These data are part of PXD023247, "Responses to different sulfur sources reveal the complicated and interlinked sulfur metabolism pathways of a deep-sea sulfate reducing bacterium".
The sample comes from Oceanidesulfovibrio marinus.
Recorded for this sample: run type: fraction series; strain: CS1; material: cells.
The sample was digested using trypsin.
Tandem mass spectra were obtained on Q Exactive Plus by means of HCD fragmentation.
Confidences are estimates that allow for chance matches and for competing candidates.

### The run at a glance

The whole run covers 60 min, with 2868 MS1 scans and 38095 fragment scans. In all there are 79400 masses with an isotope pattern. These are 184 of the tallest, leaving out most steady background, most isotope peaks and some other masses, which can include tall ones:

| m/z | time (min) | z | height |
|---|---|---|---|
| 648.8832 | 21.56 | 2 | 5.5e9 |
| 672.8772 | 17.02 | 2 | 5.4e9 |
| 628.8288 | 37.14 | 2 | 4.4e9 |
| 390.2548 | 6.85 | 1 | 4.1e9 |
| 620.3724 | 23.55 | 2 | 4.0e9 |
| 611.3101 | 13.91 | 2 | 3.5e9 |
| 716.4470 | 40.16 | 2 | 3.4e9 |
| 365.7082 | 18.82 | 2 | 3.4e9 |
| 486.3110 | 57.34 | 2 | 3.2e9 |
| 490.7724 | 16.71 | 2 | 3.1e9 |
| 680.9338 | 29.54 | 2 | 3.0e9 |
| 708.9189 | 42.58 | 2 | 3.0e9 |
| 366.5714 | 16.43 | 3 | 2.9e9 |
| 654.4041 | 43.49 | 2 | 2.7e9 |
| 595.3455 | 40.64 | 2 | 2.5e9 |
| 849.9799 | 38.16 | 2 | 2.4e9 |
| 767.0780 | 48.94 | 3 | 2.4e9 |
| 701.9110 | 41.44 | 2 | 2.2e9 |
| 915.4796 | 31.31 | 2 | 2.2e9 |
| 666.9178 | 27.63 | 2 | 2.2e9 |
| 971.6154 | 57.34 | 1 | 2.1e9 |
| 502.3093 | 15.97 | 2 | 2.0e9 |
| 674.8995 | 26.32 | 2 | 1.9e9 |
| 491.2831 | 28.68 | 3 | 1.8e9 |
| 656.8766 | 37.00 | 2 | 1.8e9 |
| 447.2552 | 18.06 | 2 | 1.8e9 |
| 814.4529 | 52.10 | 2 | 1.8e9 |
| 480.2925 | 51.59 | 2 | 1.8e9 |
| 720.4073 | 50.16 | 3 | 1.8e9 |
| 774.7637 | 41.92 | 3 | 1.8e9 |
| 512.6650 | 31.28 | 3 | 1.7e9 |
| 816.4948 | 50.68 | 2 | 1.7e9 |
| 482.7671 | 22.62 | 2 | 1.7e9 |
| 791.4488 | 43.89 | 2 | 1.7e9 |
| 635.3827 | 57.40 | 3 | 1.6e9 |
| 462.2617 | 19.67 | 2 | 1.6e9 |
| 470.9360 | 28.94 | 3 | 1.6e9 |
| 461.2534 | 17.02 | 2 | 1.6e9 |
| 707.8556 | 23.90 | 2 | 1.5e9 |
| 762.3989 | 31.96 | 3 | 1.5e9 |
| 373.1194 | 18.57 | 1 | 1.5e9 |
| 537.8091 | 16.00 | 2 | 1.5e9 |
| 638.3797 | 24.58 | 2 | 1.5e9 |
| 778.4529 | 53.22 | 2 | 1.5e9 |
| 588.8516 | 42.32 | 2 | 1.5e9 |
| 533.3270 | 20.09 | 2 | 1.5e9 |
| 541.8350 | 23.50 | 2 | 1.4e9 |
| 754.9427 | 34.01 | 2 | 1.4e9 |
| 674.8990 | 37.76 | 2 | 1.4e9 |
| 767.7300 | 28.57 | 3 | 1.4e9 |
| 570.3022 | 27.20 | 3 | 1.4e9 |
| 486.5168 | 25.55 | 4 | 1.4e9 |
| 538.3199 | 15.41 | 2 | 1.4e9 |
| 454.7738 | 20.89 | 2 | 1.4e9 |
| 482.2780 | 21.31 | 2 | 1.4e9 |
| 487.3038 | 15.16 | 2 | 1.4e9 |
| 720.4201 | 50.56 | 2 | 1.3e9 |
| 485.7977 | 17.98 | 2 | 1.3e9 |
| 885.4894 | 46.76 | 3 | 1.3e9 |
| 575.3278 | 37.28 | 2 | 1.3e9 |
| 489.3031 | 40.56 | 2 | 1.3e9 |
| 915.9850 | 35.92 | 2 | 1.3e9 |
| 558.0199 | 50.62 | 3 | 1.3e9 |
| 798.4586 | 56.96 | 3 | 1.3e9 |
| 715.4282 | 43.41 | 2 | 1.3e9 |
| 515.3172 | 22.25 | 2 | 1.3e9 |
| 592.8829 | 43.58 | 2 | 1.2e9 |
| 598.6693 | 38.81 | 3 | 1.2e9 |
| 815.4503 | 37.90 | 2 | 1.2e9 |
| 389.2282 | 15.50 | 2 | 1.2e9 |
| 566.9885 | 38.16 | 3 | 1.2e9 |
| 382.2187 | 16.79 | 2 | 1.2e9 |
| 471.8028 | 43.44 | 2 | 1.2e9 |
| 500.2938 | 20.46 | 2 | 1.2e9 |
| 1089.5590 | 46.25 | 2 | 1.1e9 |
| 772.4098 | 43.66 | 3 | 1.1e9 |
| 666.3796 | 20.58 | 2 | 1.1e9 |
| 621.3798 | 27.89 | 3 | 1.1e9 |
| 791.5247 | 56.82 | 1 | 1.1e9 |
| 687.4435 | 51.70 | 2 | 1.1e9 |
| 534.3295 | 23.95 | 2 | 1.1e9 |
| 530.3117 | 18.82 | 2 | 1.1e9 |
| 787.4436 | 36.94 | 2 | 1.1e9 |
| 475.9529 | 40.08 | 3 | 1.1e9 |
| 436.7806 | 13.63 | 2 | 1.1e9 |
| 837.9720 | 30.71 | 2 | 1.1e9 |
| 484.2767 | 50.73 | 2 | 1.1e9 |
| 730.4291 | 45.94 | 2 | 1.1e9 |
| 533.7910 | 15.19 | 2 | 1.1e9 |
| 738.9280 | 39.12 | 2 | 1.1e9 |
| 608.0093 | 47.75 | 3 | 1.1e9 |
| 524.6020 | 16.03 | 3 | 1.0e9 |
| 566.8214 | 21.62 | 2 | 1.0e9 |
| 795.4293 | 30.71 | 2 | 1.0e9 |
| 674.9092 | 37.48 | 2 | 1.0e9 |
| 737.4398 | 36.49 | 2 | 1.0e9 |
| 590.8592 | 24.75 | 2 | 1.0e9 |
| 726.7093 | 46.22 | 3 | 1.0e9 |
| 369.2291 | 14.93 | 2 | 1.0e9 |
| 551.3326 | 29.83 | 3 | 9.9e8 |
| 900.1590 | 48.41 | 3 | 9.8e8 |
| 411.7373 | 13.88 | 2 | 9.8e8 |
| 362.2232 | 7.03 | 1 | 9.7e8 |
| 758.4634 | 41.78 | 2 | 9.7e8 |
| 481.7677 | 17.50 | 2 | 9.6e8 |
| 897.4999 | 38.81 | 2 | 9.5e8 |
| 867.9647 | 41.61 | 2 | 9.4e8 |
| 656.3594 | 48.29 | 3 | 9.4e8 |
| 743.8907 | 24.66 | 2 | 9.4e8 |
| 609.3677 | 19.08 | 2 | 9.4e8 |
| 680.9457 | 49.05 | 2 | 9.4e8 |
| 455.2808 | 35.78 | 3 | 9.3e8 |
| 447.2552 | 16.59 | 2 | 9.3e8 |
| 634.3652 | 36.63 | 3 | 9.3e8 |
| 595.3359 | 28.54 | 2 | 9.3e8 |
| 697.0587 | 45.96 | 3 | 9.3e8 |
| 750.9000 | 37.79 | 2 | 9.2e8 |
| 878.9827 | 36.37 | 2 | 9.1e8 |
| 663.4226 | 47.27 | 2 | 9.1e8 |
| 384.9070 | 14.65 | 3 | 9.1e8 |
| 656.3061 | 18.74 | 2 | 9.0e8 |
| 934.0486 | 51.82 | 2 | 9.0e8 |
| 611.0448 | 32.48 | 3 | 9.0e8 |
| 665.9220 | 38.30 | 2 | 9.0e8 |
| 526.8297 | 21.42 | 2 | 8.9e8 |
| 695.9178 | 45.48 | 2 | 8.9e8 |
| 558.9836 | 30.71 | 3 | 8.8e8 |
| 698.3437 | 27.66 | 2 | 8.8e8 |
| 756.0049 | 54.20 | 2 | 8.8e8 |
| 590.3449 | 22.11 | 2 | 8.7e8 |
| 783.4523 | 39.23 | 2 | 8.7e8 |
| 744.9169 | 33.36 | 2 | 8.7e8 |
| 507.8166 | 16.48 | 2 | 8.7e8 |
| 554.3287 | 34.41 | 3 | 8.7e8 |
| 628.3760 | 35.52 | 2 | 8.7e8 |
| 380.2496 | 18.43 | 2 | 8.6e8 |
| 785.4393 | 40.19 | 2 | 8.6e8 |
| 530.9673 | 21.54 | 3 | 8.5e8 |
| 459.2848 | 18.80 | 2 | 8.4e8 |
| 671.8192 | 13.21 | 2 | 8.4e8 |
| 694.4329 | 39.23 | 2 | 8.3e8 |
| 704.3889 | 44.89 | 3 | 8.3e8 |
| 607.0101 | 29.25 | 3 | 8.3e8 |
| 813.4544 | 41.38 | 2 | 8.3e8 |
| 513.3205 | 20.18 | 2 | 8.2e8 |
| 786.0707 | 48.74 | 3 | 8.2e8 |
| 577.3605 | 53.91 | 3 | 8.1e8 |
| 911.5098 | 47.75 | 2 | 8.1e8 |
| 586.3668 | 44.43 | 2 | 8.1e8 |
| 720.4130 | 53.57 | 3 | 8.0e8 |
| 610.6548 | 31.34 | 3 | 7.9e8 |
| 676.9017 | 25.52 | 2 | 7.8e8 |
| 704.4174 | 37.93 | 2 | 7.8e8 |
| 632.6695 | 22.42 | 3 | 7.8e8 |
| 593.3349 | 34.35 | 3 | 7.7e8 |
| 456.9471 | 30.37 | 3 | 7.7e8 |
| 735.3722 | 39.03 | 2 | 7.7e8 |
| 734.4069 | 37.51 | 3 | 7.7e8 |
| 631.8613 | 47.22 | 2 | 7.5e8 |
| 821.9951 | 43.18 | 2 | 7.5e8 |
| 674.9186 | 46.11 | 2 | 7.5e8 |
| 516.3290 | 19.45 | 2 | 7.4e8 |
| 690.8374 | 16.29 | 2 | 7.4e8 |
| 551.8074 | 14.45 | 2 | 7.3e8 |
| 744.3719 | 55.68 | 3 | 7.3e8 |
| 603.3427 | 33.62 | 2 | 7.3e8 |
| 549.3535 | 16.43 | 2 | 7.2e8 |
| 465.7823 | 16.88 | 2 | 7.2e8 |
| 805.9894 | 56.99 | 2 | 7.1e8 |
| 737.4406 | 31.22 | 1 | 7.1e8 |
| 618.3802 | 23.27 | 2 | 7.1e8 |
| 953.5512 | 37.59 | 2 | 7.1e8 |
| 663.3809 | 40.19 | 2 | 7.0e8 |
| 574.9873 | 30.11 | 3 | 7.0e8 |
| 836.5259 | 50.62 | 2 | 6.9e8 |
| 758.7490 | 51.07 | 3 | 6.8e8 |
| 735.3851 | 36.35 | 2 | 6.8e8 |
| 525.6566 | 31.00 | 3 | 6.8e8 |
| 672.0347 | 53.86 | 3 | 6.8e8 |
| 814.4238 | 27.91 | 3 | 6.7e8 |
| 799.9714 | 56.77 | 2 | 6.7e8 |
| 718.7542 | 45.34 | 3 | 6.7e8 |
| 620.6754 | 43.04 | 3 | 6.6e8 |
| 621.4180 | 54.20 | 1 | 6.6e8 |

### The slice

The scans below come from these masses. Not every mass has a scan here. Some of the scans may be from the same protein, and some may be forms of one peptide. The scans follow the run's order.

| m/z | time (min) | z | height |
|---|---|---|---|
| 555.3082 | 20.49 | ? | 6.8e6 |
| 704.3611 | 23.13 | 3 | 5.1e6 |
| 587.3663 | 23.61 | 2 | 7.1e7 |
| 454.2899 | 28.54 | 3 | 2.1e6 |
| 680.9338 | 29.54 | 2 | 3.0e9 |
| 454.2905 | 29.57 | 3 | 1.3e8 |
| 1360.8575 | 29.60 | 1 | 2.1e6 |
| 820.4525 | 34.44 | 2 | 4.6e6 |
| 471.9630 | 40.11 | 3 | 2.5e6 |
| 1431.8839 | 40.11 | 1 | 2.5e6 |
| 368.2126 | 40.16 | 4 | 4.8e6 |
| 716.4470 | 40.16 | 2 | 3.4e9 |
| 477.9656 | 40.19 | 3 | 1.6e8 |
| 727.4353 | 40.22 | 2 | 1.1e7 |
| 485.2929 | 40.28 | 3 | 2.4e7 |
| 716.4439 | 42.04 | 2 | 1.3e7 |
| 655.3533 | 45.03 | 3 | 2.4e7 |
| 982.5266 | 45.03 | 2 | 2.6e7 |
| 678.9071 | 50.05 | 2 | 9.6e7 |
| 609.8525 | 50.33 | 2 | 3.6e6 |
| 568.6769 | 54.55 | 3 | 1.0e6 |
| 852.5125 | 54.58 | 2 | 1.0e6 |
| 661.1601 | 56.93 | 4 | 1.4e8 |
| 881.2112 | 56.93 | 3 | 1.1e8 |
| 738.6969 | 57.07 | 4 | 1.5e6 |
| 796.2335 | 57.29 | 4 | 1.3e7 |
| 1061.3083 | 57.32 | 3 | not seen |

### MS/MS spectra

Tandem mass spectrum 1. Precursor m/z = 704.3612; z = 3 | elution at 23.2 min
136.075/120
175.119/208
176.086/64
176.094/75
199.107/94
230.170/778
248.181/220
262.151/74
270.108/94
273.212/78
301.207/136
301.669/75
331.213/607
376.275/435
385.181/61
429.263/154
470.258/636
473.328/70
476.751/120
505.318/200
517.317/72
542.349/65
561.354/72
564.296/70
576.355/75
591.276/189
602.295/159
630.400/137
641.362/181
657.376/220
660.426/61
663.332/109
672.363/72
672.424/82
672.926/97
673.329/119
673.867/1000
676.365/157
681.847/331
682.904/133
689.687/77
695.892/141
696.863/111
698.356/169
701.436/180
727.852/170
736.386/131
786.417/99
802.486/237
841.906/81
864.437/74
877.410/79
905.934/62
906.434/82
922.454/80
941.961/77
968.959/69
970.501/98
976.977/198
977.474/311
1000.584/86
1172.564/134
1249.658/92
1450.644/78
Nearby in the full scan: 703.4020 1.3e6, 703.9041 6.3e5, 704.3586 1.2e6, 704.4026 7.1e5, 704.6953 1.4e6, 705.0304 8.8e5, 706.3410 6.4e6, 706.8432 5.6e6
Peak identities: 376.275 (y1+), 505.318 (y2+), 331.213 (y3++), 470.258 (y5++), 663.332 (y9++), 727.852 (y10++), 841.906 (y12++), 905.934 (y13++), 301.207 (b1+), 429.263 (b2+), 542.349 (b3+), 657.376 (b4+), 786.417 (b5+), 970.501 (b7+), 1172.564 (b9+), 1450.644 (b11+), 273.212 (a1+), 698.356 (parent-H2O+++), 136.075 (Imm-Y), 230.170 (whole tag), 906.434 (y13++ iso1)
Top hit: [TMT6plex]-AQIDETT[Dehydrated]SDYDREK[TMT6plex] (0.30); or [TMT6plex]-AQIDET[Dehydrated]TSDYDREK[TMT6plex] (0.30); or [TMT6plex]-AQIDETTSD[Dehydrated]YDREK[TMT6plex] (0.15); or [TMT6plex]-AQIDETTS[Dehydrated]DYDREK[TMT6plex] (0.15)
Too few site-determining ions to place the modification firmly.

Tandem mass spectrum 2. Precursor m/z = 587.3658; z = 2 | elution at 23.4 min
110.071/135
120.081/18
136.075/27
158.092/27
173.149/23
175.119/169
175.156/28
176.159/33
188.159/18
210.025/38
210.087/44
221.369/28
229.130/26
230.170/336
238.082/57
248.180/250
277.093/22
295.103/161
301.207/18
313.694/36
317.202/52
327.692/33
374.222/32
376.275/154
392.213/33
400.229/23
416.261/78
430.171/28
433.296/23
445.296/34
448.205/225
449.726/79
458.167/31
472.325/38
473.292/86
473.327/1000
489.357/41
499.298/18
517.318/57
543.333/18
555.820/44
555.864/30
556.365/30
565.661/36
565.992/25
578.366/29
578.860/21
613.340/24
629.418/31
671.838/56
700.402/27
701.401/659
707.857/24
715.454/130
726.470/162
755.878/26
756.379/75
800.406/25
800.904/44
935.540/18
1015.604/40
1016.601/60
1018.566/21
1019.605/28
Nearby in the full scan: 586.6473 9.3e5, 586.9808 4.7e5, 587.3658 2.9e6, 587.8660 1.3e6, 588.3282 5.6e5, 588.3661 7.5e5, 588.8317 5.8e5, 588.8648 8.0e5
Peak identities: 376.275 (y1+), 473.327 (y2+), 317.202 (b1+), 374.222 (b2+), 473.292 (b3+), 701.401 (b5+), 445.296 (a3+), 230.170 (whole tag)
Top hit: [TMT6plex]-SGVIDPK[TMT6plex] (0.45)

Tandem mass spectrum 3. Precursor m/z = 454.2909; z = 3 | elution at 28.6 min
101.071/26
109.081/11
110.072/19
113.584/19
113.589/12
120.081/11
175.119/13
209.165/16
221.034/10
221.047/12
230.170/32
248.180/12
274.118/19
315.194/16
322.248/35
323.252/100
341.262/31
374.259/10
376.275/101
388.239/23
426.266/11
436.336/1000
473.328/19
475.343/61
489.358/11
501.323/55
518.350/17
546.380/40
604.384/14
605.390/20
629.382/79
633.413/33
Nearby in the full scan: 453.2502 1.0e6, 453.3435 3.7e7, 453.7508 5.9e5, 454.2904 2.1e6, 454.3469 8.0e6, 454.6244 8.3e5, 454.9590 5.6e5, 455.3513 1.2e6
Peak identities: 376.275 (y1+), 475.343 (y2+), 546.380 (y3+), 633.413 (y4+), 388.239 (b2+), 501.323 (b3+), 629.382 (b4+), 473.328 (a3+), 101.071 (Imm-Q), 230.170 (whole tag)
Top hit: [TMT6plex]-GTLQVSAVK[TMT6plex] (0.99)

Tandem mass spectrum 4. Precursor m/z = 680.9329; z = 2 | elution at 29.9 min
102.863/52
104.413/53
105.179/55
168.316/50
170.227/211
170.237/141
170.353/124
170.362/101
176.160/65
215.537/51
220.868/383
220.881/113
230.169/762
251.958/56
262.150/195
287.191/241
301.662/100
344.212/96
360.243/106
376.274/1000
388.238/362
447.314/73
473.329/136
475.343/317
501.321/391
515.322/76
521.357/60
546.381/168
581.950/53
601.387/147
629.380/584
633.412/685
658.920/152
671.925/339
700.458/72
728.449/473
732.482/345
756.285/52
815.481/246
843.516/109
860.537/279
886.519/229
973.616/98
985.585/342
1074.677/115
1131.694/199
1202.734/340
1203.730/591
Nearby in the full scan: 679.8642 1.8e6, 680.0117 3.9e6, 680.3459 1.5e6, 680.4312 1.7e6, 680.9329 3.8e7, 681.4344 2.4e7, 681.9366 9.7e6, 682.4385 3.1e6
Same neutral mass as scan 3, at another charge. The peaks in common include that scan's b2+, b3+, b4+, y1+, y2+, y3+ and y4+.
Peak identities: 376.274 (y1+), 475.343 (y2+), 546.381 (y3+), 633.412 (y4+), 732.482 (y5+), 860.537 (y6+), 973.616 (y7+), 1074.677 (y8+), 287.191 (b1+), 388.238 (b2+), 501.321 (b3+), 629.380 (b4+), 728.449 (b5+), 815.481 (b6+), 886.519 (b7+), 985.585 (b8+), 843.516 (y6-NH3+), 360.243 (a2+), 473.329 (a3+), 601.387 (a4+), 700.458 (a5+), 671.925 (parent-H2O++), 230.169 (whole tag)
Top hit: [TMT6plex]-GTLQVSAVK[TMT6plex] (0.99)

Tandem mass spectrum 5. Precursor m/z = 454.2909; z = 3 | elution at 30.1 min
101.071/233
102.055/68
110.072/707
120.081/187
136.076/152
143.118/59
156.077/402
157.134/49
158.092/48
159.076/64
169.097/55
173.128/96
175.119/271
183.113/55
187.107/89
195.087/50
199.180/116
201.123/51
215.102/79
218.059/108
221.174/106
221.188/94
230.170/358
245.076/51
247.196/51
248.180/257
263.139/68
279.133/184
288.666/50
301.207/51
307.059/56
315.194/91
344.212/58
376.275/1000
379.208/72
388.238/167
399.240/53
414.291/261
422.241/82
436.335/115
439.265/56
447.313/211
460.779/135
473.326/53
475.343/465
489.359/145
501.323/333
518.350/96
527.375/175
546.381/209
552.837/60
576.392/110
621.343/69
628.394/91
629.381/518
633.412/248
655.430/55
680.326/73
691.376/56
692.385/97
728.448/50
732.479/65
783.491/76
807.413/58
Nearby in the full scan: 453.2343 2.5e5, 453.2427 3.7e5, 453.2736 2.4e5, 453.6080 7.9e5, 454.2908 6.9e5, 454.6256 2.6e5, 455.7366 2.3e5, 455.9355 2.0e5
The same precursor as scan 3, but 2 min later. The peaks in common include scan 3's b2+, b3+, b4+, y1+, y2+, y3+ and y4+.
Peak identities: 376.275 (y1+), 475.343 (y2+), 546.381 (y3+), 633.412 (y4+), 732.479 (y5+), 388.238 (b2+), 501.323 (b3+), 629.381 (b4+), 728.448 (b5+), 473.326 (a3+), 101.071 (Imm-Q), 230.170 (whole tag)
Top hit: [TMT6plex]-GTLQVSAVK[TMT6plex] (0.99)

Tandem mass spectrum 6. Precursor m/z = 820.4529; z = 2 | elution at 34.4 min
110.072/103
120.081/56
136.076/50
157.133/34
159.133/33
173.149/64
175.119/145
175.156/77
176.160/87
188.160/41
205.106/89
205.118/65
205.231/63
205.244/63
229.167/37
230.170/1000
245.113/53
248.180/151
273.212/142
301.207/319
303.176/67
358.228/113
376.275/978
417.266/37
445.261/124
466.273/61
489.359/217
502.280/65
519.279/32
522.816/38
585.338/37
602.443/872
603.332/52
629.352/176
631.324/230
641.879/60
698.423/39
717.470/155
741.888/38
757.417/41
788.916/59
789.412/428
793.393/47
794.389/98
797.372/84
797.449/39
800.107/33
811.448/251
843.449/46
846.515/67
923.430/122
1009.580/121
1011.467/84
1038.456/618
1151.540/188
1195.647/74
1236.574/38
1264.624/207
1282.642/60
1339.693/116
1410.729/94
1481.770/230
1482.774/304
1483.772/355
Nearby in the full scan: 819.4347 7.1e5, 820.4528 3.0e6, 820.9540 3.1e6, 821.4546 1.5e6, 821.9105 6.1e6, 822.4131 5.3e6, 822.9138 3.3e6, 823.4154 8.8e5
Peak identities: 376.275 (y1+), 489.359 (y2+), 602.443 (y3+), 717.470 (y4+), 846.515 (y5+), 1009.580 (y6+), 1195.647 (y8+), 1339.693 (y10+), 301.207 (b1+), 358.228 (b2+), 445.261 (b3+), 502.280 (b4+), 631.324 (b5+), 794.389 (b6+), 923.430 (b7+), 1038.456 (b8+), 1151.540 (b9+), 1264.624 (b10+), 273.212 (a1+), 417.266 (a3+), 603.332 (a5+), 811.448 (parent-H2O++), 136.076 (Imm-Y), 230.170 (whole tag)
Top hit: [TMT6plex]-AGSGEYEDLIK[TMT6plex] (0.99)

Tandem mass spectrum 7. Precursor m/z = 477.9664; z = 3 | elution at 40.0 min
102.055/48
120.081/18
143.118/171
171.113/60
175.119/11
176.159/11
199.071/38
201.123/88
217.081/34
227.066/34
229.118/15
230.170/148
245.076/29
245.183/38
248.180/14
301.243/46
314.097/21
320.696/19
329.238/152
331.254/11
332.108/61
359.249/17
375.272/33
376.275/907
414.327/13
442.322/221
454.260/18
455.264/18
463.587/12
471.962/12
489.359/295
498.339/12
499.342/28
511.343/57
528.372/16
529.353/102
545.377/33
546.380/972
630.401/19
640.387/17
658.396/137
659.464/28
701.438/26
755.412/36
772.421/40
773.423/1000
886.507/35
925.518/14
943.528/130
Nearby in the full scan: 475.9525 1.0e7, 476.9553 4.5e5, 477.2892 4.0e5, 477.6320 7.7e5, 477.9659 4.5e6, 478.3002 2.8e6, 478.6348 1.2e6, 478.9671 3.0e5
Peak identities: 376.275 (y1+), 489.359 (y2+), 245.183 (y2++), 546.380 (y3+), 659.464 (y4+), 329.238 (b1+), 442.322 (b2+), 529.353 (b3+), 658.396 (b4+), 773.423 (b5+), 886.507 (b6+), 943.528 (b7+), 359.249 (y1-NH3+), 528.372 (y3-H2O+), 511.343 (b3-H2O+), 640.387 (b4-H2O+), 755.412 (b5-H2O+), 925.518 (b7-H2O+), 301.243 (a1+), 414.327 (a2+), 630.401 (a4+), 471.962 (parent-H2O+++), 143.118 (int. IG-CO), 171.113 (int. IG), 199.071 (int. SE-H2O), 201.123 (int. IS), 217.081 (int. SE), 227.066 (int. ED-H2O), 229.118 (int. DI), 245.076 (int. ED), 314.097 (int. SED-H2O), 332.108 (int. SED), 102.055 (Imm-E), 230.170 (whole tag)
Top hit: [TMT6plex]-VISEDIGLK[TMT6plex] (0.99)

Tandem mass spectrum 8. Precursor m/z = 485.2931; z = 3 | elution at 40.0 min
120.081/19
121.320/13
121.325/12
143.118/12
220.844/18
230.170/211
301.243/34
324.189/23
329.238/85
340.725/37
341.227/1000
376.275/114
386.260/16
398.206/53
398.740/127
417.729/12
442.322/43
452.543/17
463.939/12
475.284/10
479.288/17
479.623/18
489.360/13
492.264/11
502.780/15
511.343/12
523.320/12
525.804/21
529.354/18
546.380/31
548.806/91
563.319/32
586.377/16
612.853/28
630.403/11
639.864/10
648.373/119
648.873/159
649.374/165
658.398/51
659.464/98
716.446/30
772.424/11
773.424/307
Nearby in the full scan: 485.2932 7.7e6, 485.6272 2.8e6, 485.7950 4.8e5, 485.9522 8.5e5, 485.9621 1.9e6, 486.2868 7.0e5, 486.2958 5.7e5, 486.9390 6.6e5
Compared with scan 7, this peptide measures about 21.98 Da heavier. The peaks in common include that scan's b1+, b2+, b3+, b4+, y1+, y2+, y3+ and y4+.
Peak identities: 376.275 (y1+), 489.360 (y2+), 546.380 (y3+), 659.464 (y4+), 398.740 (y5++), 563.319 (y8++), 329.238 (b1+), 442.322 (b2+), 529.354 (b3+), 658.398 (b4+), 511.343 (b3-H2O+), 301.243 (a1+), 630.403 (a4+), 479.288 (parent-H2O+++), 230.170 (whole tag), 479.623 (parent-H2O+++ iso1)
Top hit: [TMT6plex]-VISEDIGLK[TMT6plex] with a sodium ion in place of a proton (+21.982 Da) (unlocalised) (0.90)

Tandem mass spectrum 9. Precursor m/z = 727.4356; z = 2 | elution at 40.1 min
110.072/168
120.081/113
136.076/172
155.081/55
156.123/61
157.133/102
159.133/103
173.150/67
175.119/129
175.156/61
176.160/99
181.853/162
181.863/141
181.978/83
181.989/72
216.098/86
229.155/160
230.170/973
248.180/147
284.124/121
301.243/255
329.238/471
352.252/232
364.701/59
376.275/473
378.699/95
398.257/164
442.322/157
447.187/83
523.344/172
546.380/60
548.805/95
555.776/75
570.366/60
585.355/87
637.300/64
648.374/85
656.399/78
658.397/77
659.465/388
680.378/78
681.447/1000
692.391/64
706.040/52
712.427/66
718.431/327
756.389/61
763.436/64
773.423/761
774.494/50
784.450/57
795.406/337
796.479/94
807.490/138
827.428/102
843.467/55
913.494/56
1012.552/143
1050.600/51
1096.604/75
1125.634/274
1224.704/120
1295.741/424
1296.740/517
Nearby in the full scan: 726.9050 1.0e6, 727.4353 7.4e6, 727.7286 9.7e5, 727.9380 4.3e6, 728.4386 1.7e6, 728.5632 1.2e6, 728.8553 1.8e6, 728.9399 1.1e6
The same neutral mass as scan 8, at another charge and at about the same time. Shared peaks include that scan's b1+, b2+, b4+, y1+, y3+ and y4+.
Peak identities: 376.275 (y1+), 546.380 (y3+), 659.465 (y4+), 796.479 (y5+), 1012.552 (y7+), 1125.634 (y8+), 329.238 (b1+), 442.322 (b2+), 658.397 (b4+), 795.406 (b5+), 301.243 (a1+), 718.431 (parent-H2O++), 230.170 (whole tag)
Top hit: [TMT6plex]-VISEDIGLK[TMT6plex], carrying a sodium ion in place of a proton (+21.982 Da) at an undetermined site (0.90)

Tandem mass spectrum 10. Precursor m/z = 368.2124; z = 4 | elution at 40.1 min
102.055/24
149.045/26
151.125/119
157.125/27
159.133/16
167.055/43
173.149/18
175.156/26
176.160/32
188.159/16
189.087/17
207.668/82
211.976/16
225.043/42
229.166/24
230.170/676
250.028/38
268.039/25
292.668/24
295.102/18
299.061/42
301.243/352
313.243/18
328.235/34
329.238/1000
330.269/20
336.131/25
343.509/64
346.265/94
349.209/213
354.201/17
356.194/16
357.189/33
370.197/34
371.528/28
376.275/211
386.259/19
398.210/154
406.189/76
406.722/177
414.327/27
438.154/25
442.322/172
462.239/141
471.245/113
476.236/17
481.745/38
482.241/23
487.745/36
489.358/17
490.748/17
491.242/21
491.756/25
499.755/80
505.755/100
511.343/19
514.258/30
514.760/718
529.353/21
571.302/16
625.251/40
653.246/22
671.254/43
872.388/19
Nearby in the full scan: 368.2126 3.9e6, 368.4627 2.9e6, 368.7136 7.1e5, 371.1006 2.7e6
Peak identities: no ion series assigned
Top hit: no reliable match

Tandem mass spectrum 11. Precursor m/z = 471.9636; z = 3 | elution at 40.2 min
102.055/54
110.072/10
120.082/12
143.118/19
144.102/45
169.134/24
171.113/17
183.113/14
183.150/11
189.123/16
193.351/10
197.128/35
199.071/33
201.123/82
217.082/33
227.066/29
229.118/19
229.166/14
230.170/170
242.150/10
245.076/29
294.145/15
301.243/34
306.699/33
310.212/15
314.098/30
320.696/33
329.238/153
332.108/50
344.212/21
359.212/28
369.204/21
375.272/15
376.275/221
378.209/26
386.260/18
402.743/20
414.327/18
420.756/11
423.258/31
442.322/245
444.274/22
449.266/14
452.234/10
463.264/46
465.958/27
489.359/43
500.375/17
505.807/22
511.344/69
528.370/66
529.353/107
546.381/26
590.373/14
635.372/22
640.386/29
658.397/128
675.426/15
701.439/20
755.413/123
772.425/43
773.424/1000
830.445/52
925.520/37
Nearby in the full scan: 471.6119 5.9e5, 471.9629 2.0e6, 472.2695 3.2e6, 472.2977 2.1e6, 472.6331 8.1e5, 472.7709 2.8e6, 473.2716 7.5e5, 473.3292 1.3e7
Peak identities: no ion series assigned
Top hit: unknown

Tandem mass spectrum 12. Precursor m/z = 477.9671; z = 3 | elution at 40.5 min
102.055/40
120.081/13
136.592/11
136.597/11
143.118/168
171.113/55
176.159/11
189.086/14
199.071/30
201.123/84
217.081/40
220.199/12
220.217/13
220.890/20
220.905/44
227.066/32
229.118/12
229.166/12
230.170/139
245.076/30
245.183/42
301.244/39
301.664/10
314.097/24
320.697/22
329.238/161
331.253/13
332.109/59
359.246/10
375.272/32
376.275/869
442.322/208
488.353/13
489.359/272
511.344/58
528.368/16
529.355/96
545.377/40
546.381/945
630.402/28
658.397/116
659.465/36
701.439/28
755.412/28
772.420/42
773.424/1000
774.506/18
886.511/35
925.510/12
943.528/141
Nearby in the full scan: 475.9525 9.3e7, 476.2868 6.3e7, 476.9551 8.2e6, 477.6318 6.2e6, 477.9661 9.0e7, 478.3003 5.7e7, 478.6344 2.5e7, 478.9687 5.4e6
Same precursor as scan 7. Shared peaks include that scan's b5+, b6+, b7+, y1+, y2+, y2++, y3+ and y4+.
Peak identities: 376.275 (y1+), 489.359 (y2+), 245.183 (y2++), 546.381 (y3+), 659.465 (y4+), 329.238 (b1+), 442.322 (b2+), 529.355 (b3+), 658.397 (b4+), 773.424 (b5+), 886.511 (b6+), 943.528 (b7+), 359.246 (y1-NH3+), 528.368 (y3-H2O+), 511.344 (b3-H2O+), 755.412 (b5-H2O+), 925.510 (b7-H2O+), 301.244 (a1+), 630.402 (a4+), 143.118 (int. IG-CO), 171.113 (int. IG), 189.086 (int. SE-CO), 199.071 (int. SE-H2O), 201.123 (int. IS), 217.081 (int. SE), 227.066 (int. ED-H2O), 229.118 (int. DI), 245.076 (int. ED), 314.097 (int. SED-H2O), 332.109 (int. SED), 102.055 (Imm-E), 230.170 (whole tag)
Top hit: [TMT6plex]-VISEDIGLK[TMT6plex] (0.99)

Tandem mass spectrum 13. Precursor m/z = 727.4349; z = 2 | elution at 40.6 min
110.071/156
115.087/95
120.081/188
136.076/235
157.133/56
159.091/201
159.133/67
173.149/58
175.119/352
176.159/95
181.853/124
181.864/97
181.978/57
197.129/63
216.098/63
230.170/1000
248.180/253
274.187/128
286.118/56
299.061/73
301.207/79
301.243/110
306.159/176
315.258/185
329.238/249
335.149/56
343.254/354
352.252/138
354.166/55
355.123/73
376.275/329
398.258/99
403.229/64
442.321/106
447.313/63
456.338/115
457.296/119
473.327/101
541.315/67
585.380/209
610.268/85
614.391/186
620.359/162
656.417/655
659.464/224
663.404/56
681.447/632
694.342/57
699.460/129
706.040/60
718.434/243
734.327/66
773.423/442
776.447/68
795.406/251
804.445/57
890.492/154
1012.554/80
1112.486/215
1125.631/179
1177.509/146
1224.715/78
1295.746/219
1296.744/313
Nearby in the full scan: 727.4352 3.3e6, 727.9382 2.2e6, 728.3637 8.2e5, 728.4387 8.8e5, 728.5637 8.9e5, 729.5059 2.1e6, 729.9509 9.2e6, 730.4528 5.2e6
The same precursor as scan 9. A modification may sit on another residue here, which would move the fragments between the two sites. The peaks in common include scan 9's b1+, b2+, b5+, y1+, y4+, y7+ and y8+.
Peak identities: 376.275 (y1+), 659.464 (y4+), 1012.554 (y7+), 1125.631 (y8+), 329.238 (b1+), 442.321 (b2+), 795.406 (b5+), 301.243 (a1+), 718.434 (parent-H2O++), 230.170 (whole tag)
Top hit: [TMT6plex]-VISEDIGLK[TMT6plex] with a sodium ion in place of a proton (+21.982 Da) (unlocalised) (0.90)

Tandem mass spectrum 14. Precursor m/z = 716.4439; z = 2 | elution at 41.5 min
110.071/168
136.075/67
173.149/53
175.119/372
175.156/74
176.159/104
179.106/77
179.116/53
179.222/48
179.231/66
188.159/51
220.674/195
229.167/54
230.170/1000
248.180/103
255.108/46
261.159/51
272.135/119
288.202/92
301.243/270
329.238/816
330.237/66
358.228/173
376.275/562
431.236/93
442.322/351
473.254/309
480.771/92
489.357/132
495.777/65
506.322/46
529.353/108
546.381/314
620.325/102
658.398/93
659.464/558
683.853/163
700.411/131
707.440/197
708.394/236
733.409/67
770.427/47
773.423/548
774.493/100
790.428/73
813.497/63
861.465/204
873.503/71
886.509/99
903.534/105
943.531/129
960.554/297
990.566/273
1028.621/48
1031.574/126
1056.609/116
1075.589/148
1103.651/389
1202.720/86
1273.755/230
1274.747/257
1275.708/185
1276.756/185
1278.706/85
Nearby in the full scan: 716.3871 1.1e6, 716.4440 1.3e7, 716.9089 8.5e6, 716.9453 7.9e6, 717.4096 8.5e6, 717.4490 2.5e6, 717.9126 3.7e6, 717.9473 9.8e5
Same neutral mass as scan 7, at another charge, but 2 min later. The peaks in common include that scan's b4+, b5+, b6+, b7+, y1+, y2+, y3+ and y4+.
Peak identities: 376.275 (y1+), 489.357 (y2+), 546.381 (y3+), 659.464 (y4+), 330.237 (y4++), 774.493 (y5+), 903.534 (y6+), 990.566 (y7+), 1103.651 (y8+), 329.238 (b1+), 442.322 (b2+), 529.353 (b3+), 658.398 (b4+), 773.423 (b5+), 886.509 (b6+), 943.531 (b7+), 1056.609 (b8+), 301.243 (a1+), 1028.621 (a8+), 707.440 (parent-H2O++), 230.170 (whole tag)
Top hit: [TMT6plex]-VISEDIGLK[TMT6plex] (0.99)
Probably mixed in: [TMT6plex]-QDFLGAVALNR (2+, m/z 716.91): 175.119 (y1+), 473.254 (b2+), 620.325 (b3+), 700.411 (y7+), 733.409 (b4+), 790.428 (b5+), 813.497 (y8+), 861.465 (b6+), 1031.574 (b8+), 1075.589 (y10+)

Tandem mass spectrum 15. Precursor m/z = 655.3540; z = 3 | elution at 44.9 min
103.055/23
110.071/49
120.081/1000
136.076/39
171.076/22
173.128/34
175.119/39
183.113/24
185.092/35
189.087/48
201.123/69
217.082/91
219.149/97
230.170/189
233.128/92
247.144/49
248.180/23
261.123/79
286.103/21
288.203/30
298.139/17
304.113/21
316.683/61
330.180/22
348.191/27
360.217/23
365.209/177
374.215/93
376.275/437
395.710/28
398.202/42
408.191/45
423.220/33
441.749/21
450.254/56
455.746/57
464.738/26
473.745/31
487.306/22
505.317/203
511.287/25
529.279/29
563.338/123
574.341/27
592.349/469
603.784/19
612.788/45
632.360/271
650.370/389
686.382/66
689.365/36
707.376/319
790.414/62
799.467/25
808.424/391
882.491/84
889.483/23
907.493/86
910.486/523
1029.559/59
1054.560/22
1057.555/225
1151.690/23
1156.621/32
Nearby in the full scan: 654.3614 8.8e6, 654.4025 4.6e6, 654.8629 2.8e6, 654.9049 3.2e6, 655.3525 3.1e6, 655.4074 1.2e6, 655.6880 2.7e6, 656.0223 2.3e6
Peak identities: 376.275 (y1+), 505.317 (y2+), 592.349 (y3+), 707.376 (y4+), 808.424 (y5+), 907.493 (y6+), 1054.560 (y7+), 450.254 (b2+), 563.338 (b3+), 650.370 (b4+), 910.486 (b6+), 1057.555 (b7+), 1156.621 (b8+), 487.306 (y2-H2O+), 574.341 (y3-H2O+), 689.365 (y4-H2O+), 790.414 (y5-H2O+), 395.710 (y5-H2O++), 889.483 (y6-H2O+), 632.360 (b4-H2O+), 882.491 (a6+), 1029.559 (a7+), 173.128 (int. LS-CO), 183.113 (int. LS-H2O), 185.092 (int. SP), 189.087 (int. TD-CO), 201.123 (int. LS), 217.082 (int. TD), 219.149 (int. FV-CO), 233.128 (int. PY-CO), 247.144 (int. FV), 261.123 (int. PY), 286.103 (int. TDS-H2O), 304.113 (int. TDS), 330.180 (int. FVT-H2O), 348.191 (int. FVT), 408.191 (int. PYF), 120.081 (Imm-F), 136.076 (Imm-Y), 230.170 (whole tag)
Top hit: [TMT6plex]-GYLSPYFVTDSEK[TMT6plex] (0.99)

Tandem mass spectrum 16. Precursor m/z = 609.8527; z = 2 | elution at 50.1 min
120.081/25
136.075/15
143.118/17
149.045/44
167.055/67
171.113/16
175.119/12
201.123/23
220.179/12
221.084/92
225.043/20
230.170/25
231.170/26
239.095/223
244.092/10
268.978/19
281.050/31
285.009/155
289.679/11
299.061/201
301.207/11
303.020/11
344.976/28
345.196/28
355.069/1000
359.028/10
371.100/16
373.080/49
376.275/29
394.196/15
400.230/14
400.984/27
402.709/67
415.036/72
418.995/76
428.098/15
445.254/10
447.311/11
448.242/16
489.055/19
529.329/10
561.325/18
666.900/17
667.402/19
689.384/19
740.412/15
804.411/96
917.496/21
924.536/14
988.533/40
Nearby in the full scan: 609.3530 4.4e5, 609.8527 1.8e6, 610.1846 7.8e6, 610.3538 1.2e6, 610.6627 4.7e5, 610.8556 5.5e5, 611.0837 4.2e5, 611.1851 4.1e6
Peak identities: 231.170 (y2+), 301.207 (b1+), 448.242 (b2+), 561.325 (b3+), 689.384 (b4+), 804.411 (b5+), 917.496 (b6+), 988.533 (b7+), 740.412 (b5-CH4SO+), 924.536 (b7-CH4SO+), 230.170 (whole tag)
Top hit: [TMT6plex]-AM[Oxidation]LQDIAVL (0.90)

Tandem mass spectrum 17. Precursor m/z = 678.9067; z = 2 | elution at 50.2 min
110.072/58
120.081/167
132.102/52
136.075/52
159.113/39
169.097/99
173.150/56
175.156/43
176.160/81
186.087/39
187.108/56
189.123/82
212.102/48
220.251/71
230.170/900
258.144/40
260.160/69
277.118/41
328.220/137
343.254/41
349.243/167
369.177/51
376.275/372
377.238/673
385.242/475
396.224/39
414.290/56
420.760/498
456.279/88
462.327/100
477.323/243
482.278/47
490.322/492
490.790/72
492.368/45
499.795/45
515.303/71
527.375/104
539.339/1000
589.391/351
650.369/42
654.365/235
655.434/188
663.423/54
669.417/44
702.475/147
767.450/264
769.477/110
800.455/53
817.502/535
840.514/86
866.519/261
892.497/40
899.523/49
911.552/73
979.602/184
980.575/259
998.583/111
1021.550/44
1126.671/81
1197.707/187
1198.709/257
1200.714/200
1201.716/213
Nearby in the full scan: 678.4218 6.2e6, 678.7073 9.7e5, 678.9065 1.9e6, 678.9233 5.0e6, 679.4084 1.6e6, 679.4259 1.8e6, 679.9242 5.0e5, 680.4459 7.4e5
Peak identities: 132.102 (y1+), 189.123 (y2+), 260.160 (y3+), 343.254 (b1+), 414.290 (b2+), 527.375 (b3+), 655.434 (b4+), 769.477 (b5+), 840.514 (b6+), 911.552 (b7+), 998.583 (b8+), 980.575 (b8-H2O+), 230.170 (whole tag)
Top hit: [TMT6plex]-IALQNAASVAGL (0.90)

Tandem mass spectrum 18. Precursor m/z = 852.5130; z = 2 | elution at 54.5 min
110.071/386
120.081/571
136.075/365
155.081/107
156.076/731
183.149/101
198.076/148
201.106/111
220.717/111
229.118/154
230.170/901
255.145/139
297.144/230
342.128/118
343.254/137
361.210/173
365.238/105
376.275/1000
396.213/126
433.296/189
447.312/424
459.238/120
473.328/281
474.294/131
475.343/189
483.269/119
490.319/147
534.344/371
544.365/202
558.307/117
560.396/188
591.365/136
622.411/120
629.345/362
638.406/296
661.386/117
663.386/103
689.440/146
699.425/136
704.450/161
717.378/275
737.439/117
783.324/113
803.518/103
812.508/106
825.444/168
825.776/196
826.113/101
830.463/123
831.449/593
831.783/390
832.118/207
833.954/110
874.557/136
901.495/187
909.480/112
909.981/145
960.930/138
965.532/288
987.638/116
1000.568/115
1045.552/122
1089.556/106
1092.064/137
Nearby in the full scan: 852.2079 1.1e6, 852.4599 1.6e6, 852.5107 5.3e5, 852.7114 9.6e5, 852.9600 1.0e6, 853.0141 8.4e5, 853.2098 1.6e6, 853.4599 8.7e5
Peak identities: 376.275 (y1+), 433.296 (y2+), 490.319 (y3+), 591.365 (y4+), 704.450 (y5+), 803.518 (y6+), 874.557 (y7+), 987.638 (y8+), 361.210 (b1+), 474.294 (b2+), 717.378 (b4+), 830.463 (b5+), 901.495 (b6+), 1000.568 (b7+), 230.170 (whole tag)
Top hit: [TMT6plex]-MLQDIAVLTGGK[TMT6plex] (0.99)

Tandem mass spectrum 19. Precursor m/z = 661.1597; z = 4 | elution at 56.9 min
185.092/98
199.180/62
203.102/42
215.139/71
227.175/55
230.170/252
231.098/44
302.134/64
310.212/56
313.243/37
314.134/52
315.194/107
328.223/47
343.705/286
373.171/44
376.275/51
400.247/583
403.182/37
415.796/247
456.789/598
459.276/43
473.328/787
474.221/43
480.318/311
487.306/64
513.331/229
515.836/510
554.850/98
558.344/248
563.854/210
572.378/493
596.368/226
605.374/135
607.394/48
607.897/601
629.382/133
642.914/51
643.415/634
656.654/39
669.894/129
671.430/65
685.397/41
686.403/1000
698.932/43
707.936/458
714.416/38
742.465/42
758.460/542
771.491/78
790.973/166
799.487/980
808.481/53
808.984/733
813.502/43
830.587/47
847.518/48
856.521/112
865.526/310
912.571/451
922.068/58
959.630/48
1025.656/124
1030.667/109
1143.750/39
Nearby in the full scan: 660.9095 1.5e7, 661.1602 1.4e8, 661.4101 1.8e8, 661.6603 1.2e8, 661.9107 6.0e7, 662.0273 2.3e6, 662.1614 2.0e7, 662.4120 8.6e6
Peak identities: 376.275 (y1+), 473.328 (y2+), 830.587 (y3+), 415.796 (y3++), 959.630 (y4+), 480.318 (y4++), 1030.667 (y5+), 515.836 (y5++), 1143.750 (y6+), 572.378 (y6++), 607.897 (y7++), 643.415 (y8++), 707.936 (y9++), 758.460 (y10++), 808.984 (y11++), 865.526 (y12++), 922.068 (y13++), 459.276 (b3+), 558.344 (b4+), 629.382 (b5+), 686.403 (b6+), 799.487 (b7+), 912.571 (b8+), 1025.656 (b9+), 698.932 (y9-H2O++), 856.521 (y12-H2O++), 771.491 (a7+), 656.654 (parent-H2O++++), 185.092 (int. TT-H2O), 199.180 (int. LL-CO), 203.102 (int. TT), 215.139 (int. LT), 227.175 (int. LL), 231.098 (int. TE), 302.134 (int. TEA), 310.212 (int. LLT-H2O), 328.223 (int. LLT), 373.171 (int. TEAA), 403.182 (int. TTEA), 487.306 (int. EK[TMT6plex]), 671.430 (int. IAEK[TMT6plex]), 230.170 (whole tag)
Top hit: [TMT6plex]-AASVAGLLLTTEAAIAEK[TMT6plex]PK[TMT6plex] (0.99)

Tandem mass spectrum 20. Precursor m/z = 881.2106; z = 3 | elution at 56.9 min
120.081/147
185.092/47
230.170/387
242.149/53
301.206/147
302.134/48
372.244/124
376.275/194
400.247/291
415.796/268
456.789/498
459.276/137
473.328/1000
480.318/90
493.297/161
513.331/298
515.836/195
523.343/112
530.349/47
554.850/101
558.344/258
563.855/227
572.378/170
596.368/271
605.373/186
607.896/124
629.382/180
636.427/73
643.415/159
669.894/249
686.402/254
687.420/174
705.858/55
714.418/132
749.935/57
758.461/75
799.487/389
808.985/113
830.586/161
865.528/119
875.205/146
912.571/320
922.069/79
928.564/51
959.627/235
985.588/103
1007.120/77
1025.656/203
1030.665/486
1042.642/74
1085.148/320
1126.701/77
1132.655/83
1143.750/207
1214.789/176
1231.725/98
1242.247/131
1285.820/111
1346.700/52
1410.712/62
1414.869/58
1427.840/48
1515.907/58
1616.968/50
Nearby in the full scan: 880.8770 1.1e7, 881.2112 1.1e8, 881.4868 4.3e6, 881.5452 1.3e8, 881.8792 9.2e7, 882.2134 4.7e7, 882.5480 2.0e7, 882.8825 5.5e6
Same neutral mass as scan 19, at another charge and at about the same time. Recurring here: that scan's y6+, y6++, y7++, y8++, y10++, y11++, y12++ and y13++.
Peak identities: 376.275 (y1+), 473.328 (y2+), 830.586 (y3+), 415.796 (y3++), 959.627 (y4+), 480.318 (y4++), 1030.665 (y5+), 515.836 (y5++), 1143.750 (y6+), 572.378 (y6++), 1214.789 (y7+), 607.896 (y7++), 1285.820 (y8+), 643.415 (y8++), 1414.869 (y9+), 1515.907 (y10+), 758.461 (y10++), 1616.968 (y11+), 808.985 (y11++), 865.528 (y12++), 922.069 (y13++), 1007.120 (y15++), 1042.642 (y16++), 301.206 (b1+), 372.244 (b2+), 459.276 (b3+), 558.344 (b4+), 629.382 (b5+), 686.402 (b6+), 799.487 (b7+), 912.571 (b8+), 1025.656 (b9+), 1126.701 (b10+), 1427.840 (b13+), 1085.148 (b18++), 530.349 (a4+), 875.205 (parent-H2O+++), 242.149 (int. AGL), 302.134 (int. TEA), 230.170 (whole tag)
Top hit: [TMT6plex]-AASVAGLLLTTEAAIAEK[TMT6plex]PK[TMT6plex] (0.99)

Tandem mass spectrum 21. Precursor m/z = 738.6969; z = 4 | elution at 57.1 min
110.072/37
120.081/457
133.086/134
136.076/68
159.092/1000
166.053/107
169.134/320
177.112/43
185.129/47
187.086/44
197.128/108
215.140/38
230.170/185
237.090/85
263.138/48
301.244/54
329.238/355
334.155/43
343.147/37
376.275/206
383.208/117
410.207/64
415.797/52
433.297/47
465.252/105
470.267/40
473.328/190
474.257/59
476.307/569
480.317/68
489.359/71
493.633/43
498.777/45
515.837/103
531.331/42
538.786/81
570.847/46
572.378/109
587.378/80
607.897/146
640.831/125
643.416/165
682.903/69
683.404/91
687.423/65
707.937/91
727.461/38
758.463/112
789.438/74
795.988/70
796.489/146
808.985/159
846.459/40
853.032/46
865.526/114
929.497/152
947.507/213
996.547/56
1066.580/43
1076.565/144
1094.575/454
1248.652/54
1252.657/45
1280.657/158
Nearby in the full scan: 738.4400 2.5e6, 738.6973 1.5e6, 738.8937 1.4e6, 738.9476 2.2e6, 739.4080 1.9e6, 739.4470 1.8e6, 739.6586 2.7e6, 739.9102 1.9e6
Relative to scan 20, this peptide measures about 310.15 Da heavier. Recurring here: scan 20's y4++, y5++, y6++, y7++, y8++, y10++, y11++ and y12++. Shifted by that mass: scan 20's b6+ to 996.547 (b11+ here).
Peak identities: 376.275 (y1+), 473.328 (y2+), 415.797 (y3++), 480.317 (y4++), 515.837 (y5++), 572.378 (y6++), 607.897 (y7++), 643.416 (y8++), 707.937 (y9++), 758.463 (y10++), 808.985 (y11++), 865.526 (y12++), 185.129 (b2+), 996.547 (b11+), 230.170 (whole tag)
Top hit: IALQNAASVAGLLLTTEAAIAEK[TMT6plex]PK[TMT6plex] (0.99)

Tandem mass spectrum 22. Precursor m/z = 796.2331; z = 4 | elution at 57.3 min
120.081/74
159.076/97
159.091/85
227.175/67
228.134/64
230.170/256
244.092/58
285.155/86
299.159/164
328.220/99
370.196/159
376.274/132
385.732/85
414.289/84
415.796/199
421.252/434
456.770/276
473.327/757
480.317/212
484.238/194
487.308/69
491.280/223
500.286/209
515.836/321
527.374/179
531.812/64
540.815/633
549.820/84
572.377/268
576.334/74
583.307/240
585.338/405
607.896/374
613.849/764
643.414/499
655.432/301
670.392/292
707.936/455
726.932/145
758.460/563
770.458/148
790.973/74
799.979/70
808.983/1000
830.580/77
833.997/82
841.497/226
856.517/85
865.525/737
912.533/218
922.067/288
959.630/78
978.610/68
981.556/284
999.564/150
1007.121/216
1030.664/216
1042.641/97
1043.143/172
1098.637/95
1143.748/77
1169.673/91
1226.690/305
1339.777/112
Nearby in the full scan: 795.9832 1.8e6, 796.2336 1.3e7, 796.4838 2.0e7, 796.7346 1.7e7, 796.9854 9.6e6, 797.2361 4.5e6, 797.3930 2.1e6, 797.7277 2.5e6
Compared with scan 21, the neutral mass is about 230.14 Da heavier. Recurring here: scan 21's y5++, y6++, y7++, y8++, y9++, y10++, y11++ and y12++. Shifted by that mass: that scan's b11+ to 1226.690.
Peak identities: 376.274 (y1+), 473.327 (y2+), 830.580 (y3+), 415.796 (y3++), 959.630 (y4+), 480.317 (y4++), 1030.664 (y5+), 515.836 (y5++), 1143.748 (y6+), 572.377 (y6++), 607.896 (y7++), 643.414 (y8++), 707.936 (y9++), 758.460 (y10++), 808.983 (y11++), 865.525 (y12++), 922.067 (y13++), 978.610 (y14++), 1007.121 (y15++), 1042.641 (y16++), 414.289 (b2+), 527.374 (b3+), 655.432 (b4+), 770.458 (b5+), 841.497 (b6+), 912.533 (b7+), 999.564 (b8+), 1098.637 (b9+), 1169.673 (b10+), 1226.690 (b11+), 1339.777 (b12+), 799.979 (y11-H2O++), 856.517 (y12-H2O++), 981.556 (b8-H2O+), 159.076 (int. AS), 227.175 (int. LL), 228.134 (int. VAG), 244.092 (int. QN[Deamidated]), 328.220 (int. LLT), 487.308 (int. EK[TMT6plex]), 230.170 (whole tag), 1043.143 (y16++ iso1)
Top hit: [TMT6plex]-IALQN[Deamidated]AASVAGLLLTTEAAIAEK[TMT6plex]PK[TMT6plex] (0.99)

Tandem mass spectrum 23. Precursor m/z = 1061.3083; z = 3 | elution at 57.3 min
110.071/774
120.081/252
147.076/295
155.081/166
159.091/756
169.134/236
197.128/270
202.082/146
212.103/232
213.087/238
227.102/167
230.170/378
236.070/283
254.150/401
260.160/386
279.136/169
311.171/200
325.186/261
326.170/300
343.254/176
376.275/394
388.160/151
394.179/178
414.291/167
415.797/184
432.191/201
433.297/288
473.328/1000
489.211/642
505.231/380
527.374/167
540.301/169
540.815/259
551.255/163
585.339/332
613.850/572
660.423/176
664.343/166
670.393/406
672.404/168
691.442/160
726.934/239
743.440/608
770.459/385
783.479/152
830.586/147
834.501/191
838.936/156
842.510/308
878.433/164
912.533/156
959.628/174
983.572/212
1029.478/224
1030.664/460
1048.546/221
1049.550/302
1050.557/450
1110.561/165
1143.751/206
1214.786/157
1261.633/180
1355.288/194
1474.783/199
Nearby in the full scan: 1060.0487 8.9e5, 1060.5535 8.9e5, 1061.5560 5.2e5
Same neutral mass as scan 22, at another charge and at about the same time. Shared peaks include scan 22's b7+, y1+, y2+, y3+, y3++, y4+, y5+ and y6+.
Peak identities: 376.275 (y1+), 473.328 (y2+), 830.586 (y3+), 415.797 (y3++), 959.628 (y4+), 1030.664 (y5+), 1143.751 (y6+), 1214.786 (y7+), 343.254 (b1+), 414.291 (b2+), 527.374 (b3+), 770.459 (b5+), 912.533 (b7+), 1355.288 (b23++), 230.170 (whole tag)
Top hit: [TMT6plex]-IALQN[Deamidated]AASVAGLLLTTEAAIAEK[TMT6plex]PK[TMT6plex] (0.90); or [TMT6plex]-IALQ[Deamidated]NAASVAGLLLTTEAAIAEK[TMT6plex]PK[TMT6plex] (0.10)
Too few site-determining ions to place the modification firmly.

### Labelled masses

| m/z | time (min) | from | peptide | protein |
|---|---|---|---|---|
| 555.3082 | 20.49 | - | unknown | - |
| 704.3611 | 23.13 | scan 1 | [TMT6plex]-AQIDETT[Dehydrated]SDYDREK[TMT6plex] (site uncertain) | groL |
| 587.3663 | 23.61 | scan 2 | [TMT6plex]-SGVIDPK[TMT6plex] (only a guess) | groL, if the peptide is right |
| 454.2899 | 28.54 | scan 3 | [TMT6plex]-GTLQVSAVK[TMT6plex] | groL |
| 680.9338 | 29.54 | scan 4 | [TMT6plex]-GTLQVSAVK[TMT6plex] | groL |
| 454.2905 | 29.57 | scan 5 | [TMT6plex]-GTLQVSAVK[TMT6plex] | groL |
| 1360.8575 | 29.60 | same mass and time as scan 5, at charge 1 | [TMT6plex]-GTLQVSAVK[TMT6plex] | groL |
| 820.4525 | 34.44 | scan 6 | [TMT6plex]-AGSGEYEDLIK[TMT6plex] | groL |
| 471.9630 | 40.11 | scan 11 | unknown | - |
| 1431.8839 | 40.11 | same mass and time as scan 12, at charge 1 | [TMT6plex]-VISEDIGLK[TMT6plex] | groL |
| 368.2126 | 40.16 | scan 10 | unknown | - |
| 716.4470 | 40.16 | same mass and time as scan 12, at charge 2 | [TMT6plex]-VISEDIGLK[TMT6plex] | groL |
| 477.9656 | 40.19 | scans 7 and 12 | [TMT6plex]-VISEDIGLK[TMT6plex] | groL |
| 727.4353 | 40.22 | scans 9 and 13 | [TMT6plex]-VISEDIGLK[TMT6plex] plus a sodium ion in place of a proton (+21.982 Da), site not determined | groL |
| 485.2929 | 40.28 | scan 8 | [TMT6plex]-VISEDIGLK[TMT6plex] with a sodium ion in place of a proton (+21.982 Da); the site is not settled | groL |
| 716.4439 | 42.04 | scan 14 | [TMT6plex]-VISEDIGLK[TMT6plex] | groL |
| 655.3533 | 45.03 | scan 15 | [TMT6plex]-GYLSPYFVTDSEK[TMT6plex] | groL |
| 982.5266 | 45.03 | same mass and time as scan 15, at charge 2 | [TMT6plex]-GYLSPYFVTDSEK[TMT6plex] | groL |
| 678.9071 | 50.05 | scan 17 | [TMT6plex]-IALQNAASVAGL | groL |
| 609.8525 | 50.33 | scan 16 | [TMT6plex]-AM[Oxidation]LQDIAVL | groL |
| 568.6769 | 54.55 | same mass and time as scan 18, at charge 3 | [TMT6plex]-MLQDIAVLTGGK[TMT6plex] | groL |
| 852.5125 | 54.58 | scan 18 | [TMT6plex]-MLQDIAVLTGGK[TMT6plex] | groL |
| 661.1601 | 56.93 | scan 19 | [TMT6plex]-AASVAGLLLTTEAAIAEK[TMT6plex]PK[TMT6plex] | groL |
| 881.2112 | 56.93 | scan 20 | [TMT6plex]-AASVAGLLLTTEAAIAEK[TMT6plex]PK[TMT6plex] | groL |
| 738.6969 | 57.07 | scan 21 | IALQNAASVAGLLLTTEAAIAEK[TMT6plex]PK[TMT6plex] | groL |
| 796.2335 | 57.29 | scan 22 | [TMT6plex]-IALQN[Deamidated]AASVAGLLLTTEAAIAEK[TMT6plex]PK[TMT6plex] | groL |
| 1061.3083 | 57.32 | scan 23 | [TMT6plex]-IALQN[Deamidated]AASVAGLLLTTEAAIAEK[TMT6plex]PK[TMT6plex] (site uncertain) | groL |

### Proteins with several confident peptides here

- Scans 1, 3, 4, 5, 6, 7, 8, 9, 12, 13, 14, 15, 16, 17, 18, 19, 20, 21, 22 and 23: 10 peptides of Chaperonin GroEL (groL, A0A6P1ZMB9). These scans cover residues 197-209, 268-276, 286-307, 350-363, 480-490 and 502-526 of its 548 residues. Scan 2 may belong here too.